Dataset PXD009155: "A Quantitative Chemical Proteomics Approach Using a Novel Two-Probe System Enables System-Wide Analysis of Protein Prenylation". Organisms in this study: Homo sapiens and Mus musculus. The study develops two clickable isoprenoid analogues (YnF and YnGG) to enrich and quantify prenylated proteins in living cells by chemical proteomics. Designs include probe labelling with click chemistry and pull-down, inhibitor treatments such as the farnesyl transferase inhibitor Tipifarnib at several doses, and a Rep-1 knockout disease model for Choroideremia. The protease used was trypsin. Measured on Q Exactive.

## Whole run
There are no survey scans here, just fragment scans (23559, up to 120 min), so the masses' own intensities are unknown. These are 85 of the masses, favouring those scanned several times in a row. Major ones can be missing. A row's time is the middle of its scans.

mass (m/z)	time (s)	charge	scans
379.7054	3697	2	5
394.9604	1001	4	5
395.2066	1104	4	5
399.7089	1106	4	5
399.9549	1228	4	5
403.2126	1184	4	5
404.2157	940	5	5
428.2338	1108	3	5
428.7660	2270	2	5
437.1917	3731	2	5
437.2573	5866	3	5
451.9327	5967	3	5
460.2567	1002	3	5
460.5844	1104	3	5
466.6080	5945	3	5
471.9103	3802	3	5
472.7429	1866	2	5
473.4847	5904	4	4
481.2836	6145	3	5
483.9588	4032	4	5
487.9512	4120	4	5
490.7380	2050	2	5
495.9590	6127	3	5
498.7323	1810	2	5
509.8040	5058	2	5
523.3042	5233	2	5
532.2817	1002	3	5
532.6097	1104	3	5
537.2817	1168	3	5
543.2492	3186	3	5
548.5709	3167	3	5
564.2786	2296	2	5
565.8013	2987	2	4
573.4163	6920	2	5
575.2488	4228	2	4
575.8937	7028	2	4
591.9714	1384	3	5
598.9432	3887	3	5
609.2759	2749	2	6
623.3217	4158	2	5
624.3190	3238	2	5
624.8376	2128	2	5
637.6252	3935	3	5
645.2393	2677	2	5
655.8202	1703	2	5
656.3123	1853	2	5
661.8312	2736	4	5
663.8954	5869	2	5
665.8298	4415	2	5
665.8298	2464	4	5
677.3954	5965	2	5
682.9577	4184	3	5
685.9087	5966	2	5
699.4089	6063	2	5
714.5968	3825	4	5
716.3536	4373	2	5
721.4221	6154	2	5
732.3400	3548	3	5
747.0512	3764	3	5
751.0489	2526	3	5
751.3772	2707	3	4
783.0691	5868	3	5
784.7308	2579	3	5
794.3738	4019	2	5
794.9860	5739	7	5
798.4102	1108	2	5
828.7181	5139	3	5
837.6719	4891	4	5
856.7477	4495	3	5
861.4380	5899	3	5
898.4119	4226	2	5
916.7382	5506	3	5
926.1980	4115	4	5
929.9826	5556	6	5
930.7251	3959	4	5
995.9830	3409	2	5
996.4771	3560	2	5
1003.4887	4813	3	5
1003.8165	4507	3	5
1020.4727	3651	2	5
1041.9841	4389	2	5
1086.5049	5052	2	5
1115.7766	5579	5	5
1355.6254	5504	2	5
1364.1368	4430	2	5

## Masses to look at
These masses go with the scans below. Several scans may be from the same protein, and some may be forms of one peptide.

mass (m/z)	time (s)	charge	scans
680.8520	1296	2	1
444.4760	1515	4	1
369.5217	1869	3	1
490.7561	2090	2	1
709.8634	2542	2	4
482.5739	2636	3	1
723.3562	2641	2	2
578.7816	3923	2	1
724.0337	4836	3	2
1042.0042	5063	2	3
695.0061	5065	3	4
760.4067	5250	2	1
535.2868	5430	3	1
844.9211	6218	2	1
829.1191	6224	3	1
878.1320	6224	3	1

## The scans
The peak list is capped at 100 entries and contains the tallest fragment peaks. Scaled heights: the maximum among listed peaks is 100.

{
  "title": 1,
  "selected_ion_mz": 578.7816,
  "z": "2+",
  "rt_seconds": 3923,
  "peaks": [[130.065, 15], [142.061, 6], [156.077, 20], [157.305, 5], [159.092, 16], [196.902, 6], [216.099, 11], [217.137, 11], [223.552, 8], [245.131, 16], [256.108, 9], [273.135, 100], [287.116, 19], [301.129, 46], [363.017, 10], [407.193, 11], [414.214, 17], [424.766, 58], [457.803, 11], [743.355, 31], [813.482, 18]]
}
Fragment matches:
156.08	y1
159.09	imm W
216.10	internal SQ
273.14	a2
287.12	y2
301.13	b2
414.21	b3
743.36	y6
Proposed peptide: NWISQLQMH
Confidence in the match: 98%

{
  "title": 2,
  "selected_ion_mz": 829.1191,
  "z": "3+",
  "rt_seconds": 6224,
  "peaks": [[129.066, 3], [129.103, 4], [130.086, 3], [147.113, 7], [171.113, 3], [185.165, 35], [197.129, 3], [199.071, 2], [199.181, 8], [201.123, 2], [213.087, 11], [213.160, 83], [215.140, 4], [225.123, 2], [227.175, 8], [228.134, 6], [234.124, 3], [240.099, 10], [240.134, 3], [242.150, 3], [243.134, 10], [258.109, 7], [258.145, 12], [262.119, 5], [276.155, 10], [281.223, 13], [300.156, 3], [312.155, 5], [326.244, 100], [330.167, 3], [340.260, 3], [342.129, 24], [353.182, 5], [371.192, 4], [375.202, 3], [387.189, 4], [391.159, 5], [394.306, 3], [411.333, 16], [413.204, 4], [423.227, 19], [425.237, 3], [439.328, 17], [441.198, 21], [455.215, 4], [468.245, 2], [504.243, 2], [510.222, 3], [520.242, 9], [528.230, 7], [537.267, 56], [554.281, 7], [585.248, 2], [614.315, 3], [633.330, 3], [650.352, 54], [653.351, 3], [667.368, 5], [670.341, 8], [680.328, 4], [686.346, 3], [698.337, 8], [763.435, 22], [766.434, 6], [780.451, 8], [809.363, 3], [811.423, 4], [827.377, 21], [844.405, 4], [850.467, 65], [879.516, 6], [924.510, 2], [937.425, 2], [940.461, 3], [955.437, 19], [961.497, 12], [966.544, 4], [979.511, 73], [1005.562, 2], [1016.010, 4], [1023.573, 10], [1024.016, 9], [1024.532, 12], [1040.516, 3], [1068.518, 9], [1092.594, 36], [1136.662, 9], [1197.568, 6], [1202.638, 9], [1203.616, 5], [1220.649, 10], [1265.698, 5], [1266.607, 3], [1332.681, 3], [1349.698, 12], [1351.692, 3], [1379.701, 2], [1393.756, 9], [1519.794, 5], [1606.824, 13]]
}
Fragment matches:
129.10	y1-H2O
130.09	y1-NH3
147.11	y1
171.11	internal GL
185.17	a2
199.18	internal LL-CO
201.12	internal SI
213.09	internal PD
213.16	b2
215.14	internal LE-CO
225.12	internal LE-H2O
227.18	internal LL
228.13	internal IN
234.12	internal NF-CO
240.10	internal EQ-H2O
242.15	internal QL
243.13	internal LE
258.11	internal EQ
258.15	y2-H2O
262.12	internal NF
276.16	y2
300.16	internal GLE
312.16	internal LES-H2O
326.24	b3
330.17	internal LES
342.13	internal PDE
353.18	internal LEQ-H2O
371.19	internal LEQ
375.20	internal INF
387.19	internal SGLE
391.16	internal NFE
411.33	a4
423.23	y3
439.33	b4
441.20	internal PDEV
455.22	internal LPDE
504.24	internal INFE
520.24	y4-NH3
528.23	internal PDEVS
537.27	y4
585.25	internal PDEVSG
633.33	y5-NH3
650.35	y5
763.44	y6
780.45	b7
850.47	y7
879.52	b8
961.50	y8-H2O
966.54	b9
979.51	y8
1005.56	b10-H2O
1023.57	b10
1024.02	y18 2+
1092.59	y9
1136.66	b11
1202.64	y10-H2O
1203.62	y10-NH3
1220.65	y10
1265.70	b12
1349.70	y11
1393.76	b13
1519.79	y13
1606.82	y14
Proposed peptide: LVLLPDEVSGLEQLESIINFEK
Confidence in the match: 99%

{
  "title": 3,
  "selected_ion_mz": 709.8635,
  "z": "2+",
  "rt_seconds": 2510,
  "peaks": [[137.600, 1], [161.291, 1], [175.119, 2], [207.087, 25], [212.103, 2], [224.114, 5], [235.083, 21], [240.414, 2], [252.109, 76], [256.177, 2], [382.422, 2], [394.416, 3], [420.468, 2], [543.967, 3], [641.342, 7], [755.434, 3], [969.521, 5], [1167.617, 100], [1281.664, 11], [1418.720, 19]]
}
Fragment matches: no ion series assigned
Proposed peptide: no reliable match

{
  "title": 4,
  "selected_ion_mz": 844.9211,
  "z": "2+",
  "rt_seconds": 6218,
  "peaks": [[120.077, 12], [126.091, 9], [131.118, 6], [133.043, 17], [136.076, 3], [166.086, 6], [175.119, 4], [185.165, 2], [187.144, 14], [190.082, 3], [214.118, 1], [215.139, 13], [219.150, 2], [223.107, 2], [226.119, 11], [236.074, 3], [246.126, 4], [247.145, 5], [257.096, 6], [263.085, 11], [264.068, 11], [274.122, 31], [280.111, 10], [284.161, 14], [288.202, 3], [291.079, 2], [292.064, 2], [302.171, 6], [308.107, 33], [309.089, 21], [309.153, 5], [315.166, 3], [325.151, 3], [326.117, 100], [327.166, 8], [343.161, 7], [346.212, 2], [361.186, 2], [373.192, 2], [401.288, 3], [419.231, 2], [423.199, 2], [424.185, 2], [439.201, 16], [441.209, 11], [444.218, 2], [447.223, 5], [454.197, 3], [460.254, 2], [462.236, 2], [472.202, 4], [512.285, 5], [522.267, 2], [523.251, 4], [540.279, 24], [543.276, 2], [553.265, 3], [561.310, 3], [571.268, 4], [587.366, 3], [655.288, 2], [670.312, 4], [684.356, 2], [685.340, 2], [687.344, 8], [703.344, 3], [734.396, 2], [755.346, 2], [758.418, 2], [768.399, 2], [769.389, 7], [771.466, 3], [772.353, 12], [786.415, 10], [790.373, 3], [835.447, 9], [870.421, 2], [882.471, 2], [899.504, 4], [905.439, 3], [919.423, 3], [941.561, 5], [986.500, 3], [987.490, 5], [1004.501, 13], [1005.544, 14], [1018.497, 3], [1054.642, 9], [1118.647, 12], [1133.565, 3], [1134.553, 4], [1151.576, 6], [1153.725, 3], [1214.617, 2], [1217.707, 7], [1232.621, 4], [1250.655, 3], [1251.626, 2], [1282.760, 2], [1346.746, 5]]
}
Fragment matches:
133.04	imm C(cam)
136.08	imm Y
166.09	y1
187.14	a2
215.14	b2
284.16	b3-H2O
302.17	b3
308.11	y2-H2O
309.15	internal PQT-H2O
315.17	internal TNV
326.12	y2
327.17	internal PQT
346.21	internal VFV
361.19	internal NVF
373.19	internal VIC[+57.0215]
439.20	y3
441.21	internal PQTN
447.22	b4-H2O
460.25	internal NVFV
462.24	internal TNVF
540.28	internal PQTNV
685.34	y5
687.34	internal PQTNVF
905.44	b8
986.50	b9-H2O
987.49	b9-NH3
1004.50	b9
1133.57	b10-H2O
1134.55	b10-NH3
1151.58	b10
1232.62	b11-H2O
1250.66	b11
Proposed peptide: TLSYPQTNVFVIC[+57.0215]F
Confidence in the match: 99%

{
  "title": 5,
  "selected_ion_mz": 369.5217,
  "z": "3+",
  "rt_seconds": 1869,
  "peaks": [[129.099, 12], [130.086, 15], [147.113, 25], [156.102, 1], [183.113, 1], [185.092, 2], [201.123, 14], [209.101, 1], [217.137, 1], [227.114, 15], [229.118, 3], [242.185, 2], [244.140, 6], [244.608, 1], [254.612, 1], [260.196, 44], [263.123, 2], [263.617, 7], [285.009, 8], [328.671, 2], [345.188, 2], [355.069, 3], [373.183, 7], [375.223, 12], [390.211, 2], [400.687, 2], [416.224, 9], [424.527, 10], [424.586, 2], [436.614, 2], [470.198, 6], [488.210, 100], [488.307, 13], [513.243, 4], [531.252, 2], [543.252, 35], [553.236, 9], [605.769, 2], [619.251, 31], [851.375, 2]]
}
Fragment matches:
130.09	y1-NH3
147.11	y1
201.12	internal ID-CO
227.11	b2-NH3
229.12	internal ID
242.19	y2-H2O
244.14	b2
244.61	b4 2+
260.20	y2
345.19	a3
373.18	b3
375.22	y3
470.20	b4-H2O
488.21	b4
488.31	y4
619.25	b5
Proposed peptide: SREDMIDIK
Confidence in the match: 99%

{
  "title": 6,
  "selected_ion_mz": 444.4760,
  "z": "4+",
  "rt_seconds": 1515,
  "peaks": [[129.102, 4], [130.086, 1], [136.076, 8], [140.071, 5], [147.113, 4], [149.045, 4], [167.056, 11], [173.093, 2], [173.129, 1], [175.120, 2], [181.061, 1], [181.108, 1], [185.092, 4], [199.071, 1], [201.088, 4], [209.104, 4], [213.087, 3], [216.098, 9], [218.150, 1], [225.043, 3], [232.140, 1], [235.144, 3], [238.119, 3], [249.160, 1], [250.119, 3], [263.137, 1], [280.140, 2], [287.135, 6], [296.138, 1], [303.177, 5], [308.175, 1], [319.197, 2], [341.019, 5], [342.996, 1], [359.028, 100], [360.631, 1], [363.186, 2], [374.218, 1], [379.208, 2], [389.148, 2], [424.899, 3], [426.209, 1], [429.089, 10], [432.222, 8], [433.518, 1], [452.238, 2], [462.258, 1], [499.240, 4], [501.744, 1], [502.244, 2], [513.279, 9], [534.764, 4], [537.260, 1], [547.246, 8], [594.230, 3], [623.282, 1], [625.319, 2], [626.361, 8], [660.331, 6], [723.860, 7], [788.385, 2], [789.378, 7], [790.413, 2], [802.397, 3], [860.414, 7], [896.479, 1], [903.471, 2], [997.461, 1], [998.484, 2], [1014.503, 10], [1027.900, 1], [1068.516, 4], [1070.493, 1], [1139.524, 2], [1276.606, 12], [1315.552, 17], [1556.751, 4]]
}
Fragment matches:
173.13	a2
175.12	y1
232.14	y2
280.14	internal HAA
287.14	internal SQA
303.18	y3
308.18	internal AVH
379.21	internal AVHA
426.21	y12 3+
432.22	y4
499.24	y9 2+
534.76	y10 2+
547.25	y5
660.33	y6
723.86	y14 2+
789.38	y7
860.41	y8
997.46	y9
1068.52	y10
1139.52	y11
1276.61	y12
1556.75	y15-H2O
Proposed peptide: ISQAVHAAHAEIN[+0.9840]EAGR
Confidence in the match: 99%

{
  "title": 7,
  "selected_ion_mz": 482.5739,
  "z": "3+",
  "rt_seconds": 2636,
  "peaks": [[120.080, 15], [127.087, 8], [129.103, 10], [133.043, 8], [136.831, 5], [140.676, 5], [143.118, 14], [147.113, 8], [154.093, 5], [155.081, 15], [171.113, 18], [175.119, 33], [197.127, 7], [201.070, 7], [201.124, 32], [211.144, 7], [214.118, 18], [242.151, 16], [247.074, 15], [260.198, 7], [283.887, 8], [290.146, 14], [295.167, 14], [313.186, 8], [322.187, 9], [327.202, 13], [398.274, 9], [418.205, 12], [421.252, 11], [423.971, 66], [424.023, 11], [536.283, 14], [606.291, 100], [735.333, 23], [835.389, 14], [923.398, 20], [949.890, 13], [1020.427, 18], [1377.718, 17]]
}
Fragment matches:
127.09	internal PG-CO
143.12	a2
155.08	internal PG
171.11	b2
175.12	y1
211.14	internal LP
214.12	internal AAA
242.15	b3
290.15	y2
313.19	b4
327.20	internal AAAL
418.21	y3
606.29	y5
735.33	y6
923.40	y8
1020.43	y9
Proposed peptide: VAAALPGMESTQDR
Confidence in the match: 99%

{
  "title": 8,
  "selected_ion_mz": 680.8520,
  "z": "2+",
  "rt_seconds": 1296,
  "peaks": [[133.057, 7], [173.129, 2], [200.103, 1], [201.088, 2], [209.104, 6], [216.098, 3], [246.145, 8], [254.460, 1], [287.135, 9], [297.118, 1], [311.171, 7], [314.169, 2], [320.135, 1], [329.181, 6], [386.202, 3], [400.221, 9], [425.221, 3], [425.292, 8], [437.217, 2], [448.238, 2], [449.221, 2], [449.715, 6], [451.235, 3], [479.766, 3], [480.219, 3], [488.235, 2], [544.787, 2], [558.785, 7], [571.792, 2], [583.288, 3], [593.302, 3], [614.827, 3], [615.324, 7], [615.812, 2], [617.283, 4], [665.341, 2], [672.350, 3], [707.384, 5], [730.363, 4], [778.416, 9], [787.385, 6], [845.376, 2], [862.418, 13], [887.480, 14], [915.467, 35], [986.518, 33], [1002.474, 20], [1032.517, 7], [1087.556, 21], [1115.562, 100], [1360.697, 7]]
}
Against scan 6, the neutral mass is about 414.19 Da lighter. Shifted by that mass: scan 6's y6 to 246.15 (y2 here), y9 to 583.29 (y5 here), y12 to 862.42 (y8 here).
Fragment matches:
173.13	a2
200.10	internal QA
201.09	internal AE
209.10	internal HA
216.10	internal SQ
246.15	y2
287.14	internal SQA
311.17	b3-H2O
314.17	internal AEI
329.18	b3
386.20	internal SQAV
400.22	b4
571.79	y11-H2O 2+
583.29	y5
614.83	b12 2+
672.35	p-NH3 2+
707.38	b7
778.42	b8
845.38	y8-NH3
862.42	y8
887.48	a9
915.47	b9
986.52	b10
1032.52	y10
1115.56	b11
1360.70	p
Proposed peptide: ISQAVHAAHAEIN
Confidence in the match: 99%

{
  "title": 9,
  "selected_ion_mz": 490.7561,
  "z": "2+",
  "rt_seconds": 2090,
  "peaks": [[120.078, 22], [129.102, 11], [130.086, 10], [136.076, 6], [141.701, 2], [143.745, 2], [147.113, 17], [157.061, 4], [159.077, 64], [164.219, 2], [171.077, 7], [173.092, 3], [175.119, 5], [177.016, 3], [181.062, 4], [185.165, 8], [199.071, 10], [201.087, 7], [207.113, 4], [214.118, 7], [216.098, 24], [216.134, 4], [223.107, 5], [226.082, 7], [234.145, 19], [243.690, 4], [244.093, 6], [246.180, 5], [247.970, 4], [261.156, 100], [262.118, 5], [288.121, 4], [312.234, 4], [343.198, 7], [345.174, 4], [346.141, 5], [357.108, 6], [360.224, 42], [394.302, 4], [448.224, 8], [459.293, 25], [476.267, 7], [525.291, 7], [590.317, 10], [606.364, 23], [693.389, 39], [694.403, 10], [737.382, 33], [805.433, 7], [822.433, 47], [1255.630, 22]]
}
Fragment matches:
120.08	imm F
129.10	y1-H2O
130.09	y1-NH3
147.11	y1
159.08	b2
173.09	internal AE-CO
201.09	internal AE
214.12	internal VN
246.18	y2
288.12	b3
343.20	y3-NH3
360.22	y3
459.29	y4
606.36	y5
693.39	y6
822.43	y7
Proposed peptide: SAESFVNVK
Confidence in the match: 99%

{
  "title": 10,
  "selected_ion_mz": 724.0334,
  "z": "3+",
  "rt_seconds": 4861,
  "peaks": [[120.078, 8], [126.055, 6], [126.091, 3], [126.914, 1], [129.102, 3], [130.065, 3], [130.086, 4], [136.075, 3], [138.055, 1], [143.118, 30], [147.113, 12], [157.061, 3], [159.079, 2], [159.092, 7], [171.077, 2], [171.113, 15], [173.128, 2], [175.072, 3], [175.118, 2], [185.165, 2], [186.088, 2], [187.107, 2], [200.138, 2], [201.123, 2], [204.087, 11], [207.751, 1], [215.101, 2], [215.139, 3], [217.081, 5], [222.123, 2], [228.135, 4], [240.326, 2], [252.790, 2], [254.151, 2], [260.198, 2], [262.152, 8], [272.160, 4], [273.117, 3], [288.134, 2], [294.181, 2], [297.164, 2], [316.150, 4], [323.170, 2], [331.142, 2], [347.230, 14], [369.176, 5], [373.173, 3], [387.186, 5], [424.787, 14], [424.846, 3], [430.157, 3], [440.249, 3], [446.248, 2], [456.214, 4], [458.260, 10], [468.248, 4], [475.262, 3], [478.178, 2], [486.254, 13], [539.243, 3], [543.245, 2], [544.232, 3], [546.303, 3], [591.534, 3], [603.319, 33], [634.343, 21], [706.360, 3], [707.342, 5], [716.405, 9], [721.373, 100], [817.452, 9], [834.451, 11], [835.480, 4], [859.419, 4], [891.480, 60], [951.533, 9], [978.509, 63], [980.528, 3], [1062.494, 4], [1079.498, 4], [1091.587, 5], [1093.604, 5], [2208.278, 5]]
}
Fragment matches:
120.08	imm F
129.10	y1-H2O
130.09	y1-NH3
143.12	a2
147.11	y1
157.06	internal SS-H2O
171.11	b2
173.13	internal LS-CO
175.07	internal SS
186.09	internal AN
187.11	internal DV-CO
200.14	internal NL-CO
201.12	internal LS
215.10	internal DV
215.14	internal IT
217.08	internal TD
228.14	internal NL
254.15	b3-H2O
260.20	y2
272.16	b3
273.12	internal SAN
316.15	internal TDV
347.23	y3
369.18	b4-H2O
387.19	b4
446.25	y9 2+
458.26	y4-H2O
468.25	b5-H2O
486.25	b5
546.30	y11 2+
603.32	y12 2+
634.34	y6
721.37	y7
834.45	y8
891.48	y9
978.51	y10
1079.50	b11
1091.59	y11
Proposed peptide: GITDVFSSSANLSGISSAESLK
Confidence in the match: 99%

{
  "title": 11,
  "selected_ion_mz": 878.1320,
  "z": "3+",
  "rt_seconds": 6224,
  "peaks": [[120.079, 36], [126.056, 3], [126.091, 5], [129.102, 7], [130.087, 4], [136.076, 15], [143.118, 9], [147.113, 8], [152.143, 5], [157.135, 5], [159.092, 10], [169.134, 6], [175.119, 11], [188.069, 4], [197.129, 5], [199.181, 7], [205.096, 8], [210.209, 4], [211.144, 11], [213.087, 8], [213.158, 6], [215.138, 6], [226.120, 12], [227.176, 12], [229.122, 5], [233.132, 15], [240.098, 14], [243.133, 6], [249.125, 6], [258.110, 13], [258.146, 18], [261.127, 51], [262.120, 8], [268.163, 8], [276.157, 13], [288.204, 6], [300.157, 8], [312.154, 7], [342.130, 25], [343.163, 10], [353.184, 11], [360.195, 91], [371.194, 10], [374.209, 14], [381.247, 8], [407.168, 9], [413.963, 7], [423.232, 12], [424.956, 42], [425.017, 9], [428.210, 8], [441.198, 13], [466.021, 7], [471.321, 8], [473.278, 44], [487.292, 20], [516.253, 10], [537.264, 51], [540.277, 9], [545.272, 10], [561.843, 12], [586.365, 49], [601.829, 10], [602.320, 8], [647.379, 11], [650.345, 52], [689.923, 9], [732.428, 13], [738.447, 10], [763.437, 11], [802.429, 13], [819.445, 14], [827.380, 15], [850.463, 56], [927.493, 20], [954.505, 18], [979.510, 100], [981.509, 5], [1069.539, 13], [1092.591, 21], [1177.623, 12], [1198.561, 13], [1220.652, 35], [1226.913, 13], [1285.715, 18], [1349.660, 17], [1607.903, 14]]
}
Against scan 2, the neutral mass is about 147.04 Da heavier. The peaks in common include that scan's y2, y4, y5, y6, y7, y8, y9 and y10. Moved by the same mass: scan 2's b2 to 360.20 (b3 here), b3 to 473.28 (b4 here), b4 to 586.37 (b5 here), b7 to 927.49 (b8 here).
Fragment matches:
120.08	imm F
129.10	y1-H2O
130.09	y1-NH3
147.11	y1
197.13	b2-CH4SO
199.18	internal LL-CO
211.14	internal LP
213.09	internal PD
213.16	internal LV
215.14	internal LE-CO
227.18	internal LL
233.13	a2
240.10	internal EQ-H2O
243.13	internal LE
258.11	internal EQ
258.15	y2-H2O
261.13	b2
262.12	internal NF
276.16	y2
300.16	internal GLE
342.13	internal PDE
353.18	internal LEQ-H2O
360.20	b3
371.19	internal LEQ
441.20	internal PDEV
473.28	b4
537.26	y4
586.37	b5
601.83	y10-H2O 2+
602.32	y10-NH3 2+
650.35	y5
763.44	y6
850.46	y7
927.49	b8
979.51	y8
1092.59	y9
1177.62	y21-H2O 2+
1220.65	y10
Proposed peptide: M[+15.9949]LVLLPDEVSGLEQLESIINFEK
Confidence in the match: 99%

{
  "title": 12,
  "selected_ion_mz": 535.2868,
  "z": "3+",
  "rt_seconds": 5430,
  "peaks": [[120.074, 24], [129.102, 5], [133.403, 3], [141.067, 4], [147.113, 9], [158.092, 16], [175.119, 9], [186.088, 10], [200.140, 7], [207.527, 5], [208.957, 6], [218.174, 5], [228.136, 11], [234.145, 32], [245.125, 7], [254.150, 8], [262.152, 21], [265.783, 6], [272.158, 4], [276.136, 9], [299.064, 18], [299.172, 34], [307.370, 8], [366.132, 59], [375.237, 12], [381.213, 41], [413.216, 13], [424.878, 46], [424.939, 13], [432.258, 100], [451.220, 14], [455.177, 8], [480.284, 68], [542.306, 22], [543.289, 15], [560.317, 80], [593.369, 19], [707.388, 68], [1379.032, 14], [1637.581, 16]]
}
Fragment matches:
158.09	a2
175.12	y1
186.09	b2
200.14	internal IN-CO
228.14	internal IN
245.13	y2-NH3
262.15	y2
276.14	internal FQ
299.17	b3
375.24	y3
413.22	b4
432.26	y4
542.31	y5-H2O
543.29	y5-NH3
560.32	y5
707.39	y6
Proposed peptide: NAINIEELFQGISR
Confidence in the match: 99%

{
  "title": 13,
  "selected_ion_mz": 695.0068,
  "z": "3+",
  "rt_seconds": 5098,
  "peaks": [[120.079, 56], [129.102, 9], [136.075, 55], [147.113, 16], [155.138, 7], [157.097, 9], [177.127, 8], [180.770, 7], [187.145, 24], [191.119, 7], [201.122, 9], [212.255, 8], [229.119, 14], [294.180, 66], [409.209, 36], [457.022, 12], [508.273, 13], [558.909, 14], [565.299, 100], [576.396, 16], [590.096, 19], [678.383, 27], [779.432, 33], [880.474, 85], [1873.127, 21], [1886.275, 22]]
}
Fragment matches:
120.08	imm F
129.10	y1-H2O
136.08	imm Y
147.11	y1
157.10	internal GV
191.12	a2
294.18	y2
409.21	y3
508.27	y4
565.30	y5
678.38	y6
779.43	y7
880.47	y8
Proposed peptide: FADNTFSGSYITTIGVDFK
Confidence in the match: 90%

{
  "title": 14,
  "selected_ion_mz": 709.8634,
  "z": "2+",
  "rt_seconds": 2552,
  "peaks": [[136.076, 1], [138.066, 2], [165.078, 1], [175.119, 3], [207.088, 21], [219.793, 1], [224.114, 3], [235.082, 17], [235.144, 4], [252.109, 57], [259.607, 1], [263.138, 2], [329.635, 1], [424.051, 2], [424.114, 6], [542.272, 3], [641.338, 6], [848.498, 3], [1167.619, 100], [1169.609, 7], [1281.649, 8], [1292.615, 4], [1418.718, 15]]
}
Fragment matches:
224.11	a3
252.11	b3
641.34	y11 2+
1167.62	y9
1281.65	y11
1418.72	p
Proposed peptide: HGGRTM[+15.9949]VQLFEK
Confidence in the match: 40%

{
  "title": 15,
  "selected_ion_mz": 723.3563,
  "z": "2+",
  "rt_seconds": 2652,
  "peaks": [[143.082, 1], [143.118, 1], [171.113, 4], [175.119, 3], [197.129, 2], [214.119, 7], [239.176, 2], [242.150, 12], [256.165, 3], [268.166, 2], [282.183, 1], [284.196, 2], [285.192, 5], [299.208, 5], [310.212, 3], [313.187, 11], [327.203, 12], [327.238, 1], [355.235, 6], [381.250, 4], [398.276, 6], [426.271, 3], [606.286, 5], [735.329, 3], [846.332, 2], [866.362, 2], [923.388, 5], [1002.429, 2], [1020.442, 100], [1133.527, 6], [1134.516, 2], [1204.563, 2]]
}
Same neutral mass as scan 7, in a different charge state and at about the same time. Shared peaks include scan 7's b2, b3, b4, y1, y5, y6, y8 and y9.
Fragment matches:
143.08	internal AA
143.12	a2
171.11	b2
175.12	y1
214.12	internal AAA
242.15	b3
256.17	internal AAL
268.17	internal LPG
282.18	internal ALP
285.19	a4
313.19	b4
327.20	internal AAAL
398.28	a5
426.27	b5
606.29	y5
735.33	y6
866.36	y7
923.39	y8
1002.43	y9-H2O
1020.44	y9
1133.53	y10
1204.56	y11
Proposed peptide: VAAALPGMESTQDR
Confidence in the match: 99%

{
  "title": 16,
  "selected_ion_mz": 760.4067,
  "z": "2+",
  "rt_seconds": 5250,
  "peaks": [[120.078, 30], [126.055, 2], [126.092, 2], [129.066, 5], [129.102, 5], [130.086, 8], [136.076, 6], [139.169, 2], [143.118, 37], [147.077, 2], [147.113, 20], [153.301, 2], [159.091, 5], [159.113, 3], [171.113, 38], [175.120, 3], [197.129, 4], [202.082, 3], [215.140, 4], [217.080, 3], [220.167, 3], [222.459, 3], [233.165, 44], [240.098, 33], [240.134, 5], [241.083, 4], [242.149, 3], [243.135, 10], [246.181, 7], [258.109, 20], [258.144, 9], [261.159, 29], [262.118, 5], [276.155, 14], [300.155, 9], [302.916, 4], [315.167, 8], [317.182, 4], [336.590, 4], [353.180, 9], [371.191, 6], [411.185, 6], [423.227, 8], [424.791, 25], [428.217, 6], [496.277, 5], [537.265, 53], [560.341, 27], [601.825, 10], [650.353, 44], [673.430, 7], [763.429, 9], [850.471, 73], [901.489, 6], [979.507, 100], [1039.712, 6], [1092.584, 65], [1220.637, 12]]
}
Compared with scan 2, this peptide measures about 965.54 Da lighter. Shared peaks include that scan's y3, y4, y5, y6, y7, y8, y9 and y10. Moved by the same mass: scan 2's b12 to 300.16 (b3 here), b13 to 428.22 (b4 here).
Fragment matches:
120.08	imm F
129.10	y1-H2O
130.09	y1-NH3
143.12	a2
147.11	y1
171.11	b2
215.14	internal LE-CO
217.08	internal ES
240.10	internal EQ-H2O
242.15	internal QL
243.14	internal LE
258.11	internal EQ
258.14	y2-H2O
262.12	internal NF
276.16	y2
300.16	b3
353.18	internal LEQ-H2O
371.19	internal LEQ
411.19	b4-NH3
423.23	y3
428.22	b4
537.27	y4
601.83	y10-H2O 2+
650.35	y5
763.43	y6
850.47	y7
979.51	y8
1092.58	y9
1220.64	y10
Proposed peptide: GLEQLESIINFEK
Confidence in the match: 99%

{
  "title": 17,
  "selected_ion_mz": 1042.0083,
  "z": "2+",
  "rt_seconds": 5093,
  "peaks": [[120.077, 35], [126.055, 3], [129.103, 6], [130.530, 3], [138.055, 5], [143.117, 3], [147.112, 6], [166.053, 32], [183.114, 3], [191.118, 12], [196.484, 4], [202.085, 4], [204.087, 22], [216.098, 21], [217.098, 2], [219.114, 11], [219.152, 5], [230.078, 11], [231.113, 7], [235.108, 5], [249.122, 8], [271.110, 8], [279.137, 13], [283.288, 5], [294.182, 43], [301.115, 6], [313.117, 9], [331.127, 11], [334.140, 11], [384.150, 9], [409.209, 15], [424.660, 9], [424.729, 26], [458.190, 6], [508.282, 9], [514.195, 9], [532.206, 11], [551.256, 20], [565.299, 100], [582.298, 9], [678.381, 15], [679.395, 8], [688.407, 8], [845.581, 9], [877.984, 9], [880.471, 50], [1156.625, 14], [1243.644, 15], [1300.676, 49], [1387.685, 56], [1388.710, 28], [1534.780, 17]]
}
Same neutral mass as scan 13, at another charge and at about the same time. Shared peaks include scan 13's y1, y2, y3, y4, y5, y6 and y8.
Fragment matches:
129.10	y1-H2O
147.11	y1
191.12	a2
216.10	internal NT
217.10	internal FS-H2O
219.11	b2
230.08	internal DN
231.11	internal TF-H2O
235.11	internal FS
249.12	internal TF
294.18	y2
301.12	internal ADN
313.12	internal DNT-H2O
331.13	internal DNT
334.14	b3
409.21	y3
508.28	y4
532.21	b5-NH3
565.30	y5
678.38	y6
880.47	y8
1156.63	y10
1243.64	y11
1300.68	y12
1534.78	y14
Proposed peptide: FADNTFSGSYITTIGVDFK
Confidence in the match: 99%

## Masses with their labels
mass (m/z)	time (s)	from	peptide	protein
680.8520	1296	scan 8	ISQAVHAAHAEIN	SERPINB14 of Gallus gallus, a contaminant
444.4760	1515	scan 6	ISQAVHAAHAEIN[+0.9840]EAGR	SERPINB14 of Gallus gallus, a contaminant
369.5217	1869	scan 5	SREDMIDIK	RAB6A
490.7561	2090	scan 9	SAESFVNVK	RAB35
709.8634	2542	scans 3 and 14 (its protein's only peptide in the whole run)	HGGRTM[+15.9949]VQLFEK (only a guess)	SRPRA, if the peptide is right (rests on one peptide)
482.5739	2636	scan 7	VAAALPGMESTQDR	RAB6A
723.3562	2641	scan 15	VAAALPGMESTQDR	RAB6A
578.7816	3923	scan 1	NWISQLQMH	RAB27A
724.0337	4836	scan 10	GITDVFSSSANLSGISSAESLK	SERPINB14 of Gallus gallus, a contaminant
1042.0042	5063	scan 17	FADNTFSGSYITTIGVDFK	RAB35
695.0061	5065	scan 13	FADNTFSGSYITTIGVDFK	RAB35
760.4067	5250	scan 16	GLEQLESIINFEK	SERPINB14 of Gallus gallus, a contaminant
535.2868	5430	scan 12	NAINIEELFQGISR	RAB31
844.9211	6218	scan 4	TLSYPQTNVFVIC[+57.0215]F	RHOG
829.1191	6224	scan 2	LVLLPDEVSGLEQLESIINFEK	SERPINB14 of Gallus gallus, a contaminant
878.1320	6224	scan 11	M[+15.9949]LVLLPDEVSGLEQLESIINFEK	SERPINB14 of Gallus gallus, a contaminant

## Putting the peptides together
- Scans 2, 6, 8, 10, 11 and 16: 6 peptides of Ovalbumin (SERPINB14, P01012, Gallus gallus), a common contaminant. These scans cover residues 242-264 and 302-340 of its 386 residues.
- Scans 5, 7 and 15: 2 peptides of Ras-related protein Rab-6A (RAB6A, P20340). These scans cover residues 170-192 of its 208 residues.
- Scans 9, 13 and 17: 2 peptides of Ras-related protein Rab-35 (RAB35, Q15286). These scans cover residues 28-46 and 92-100 of its 201 residues.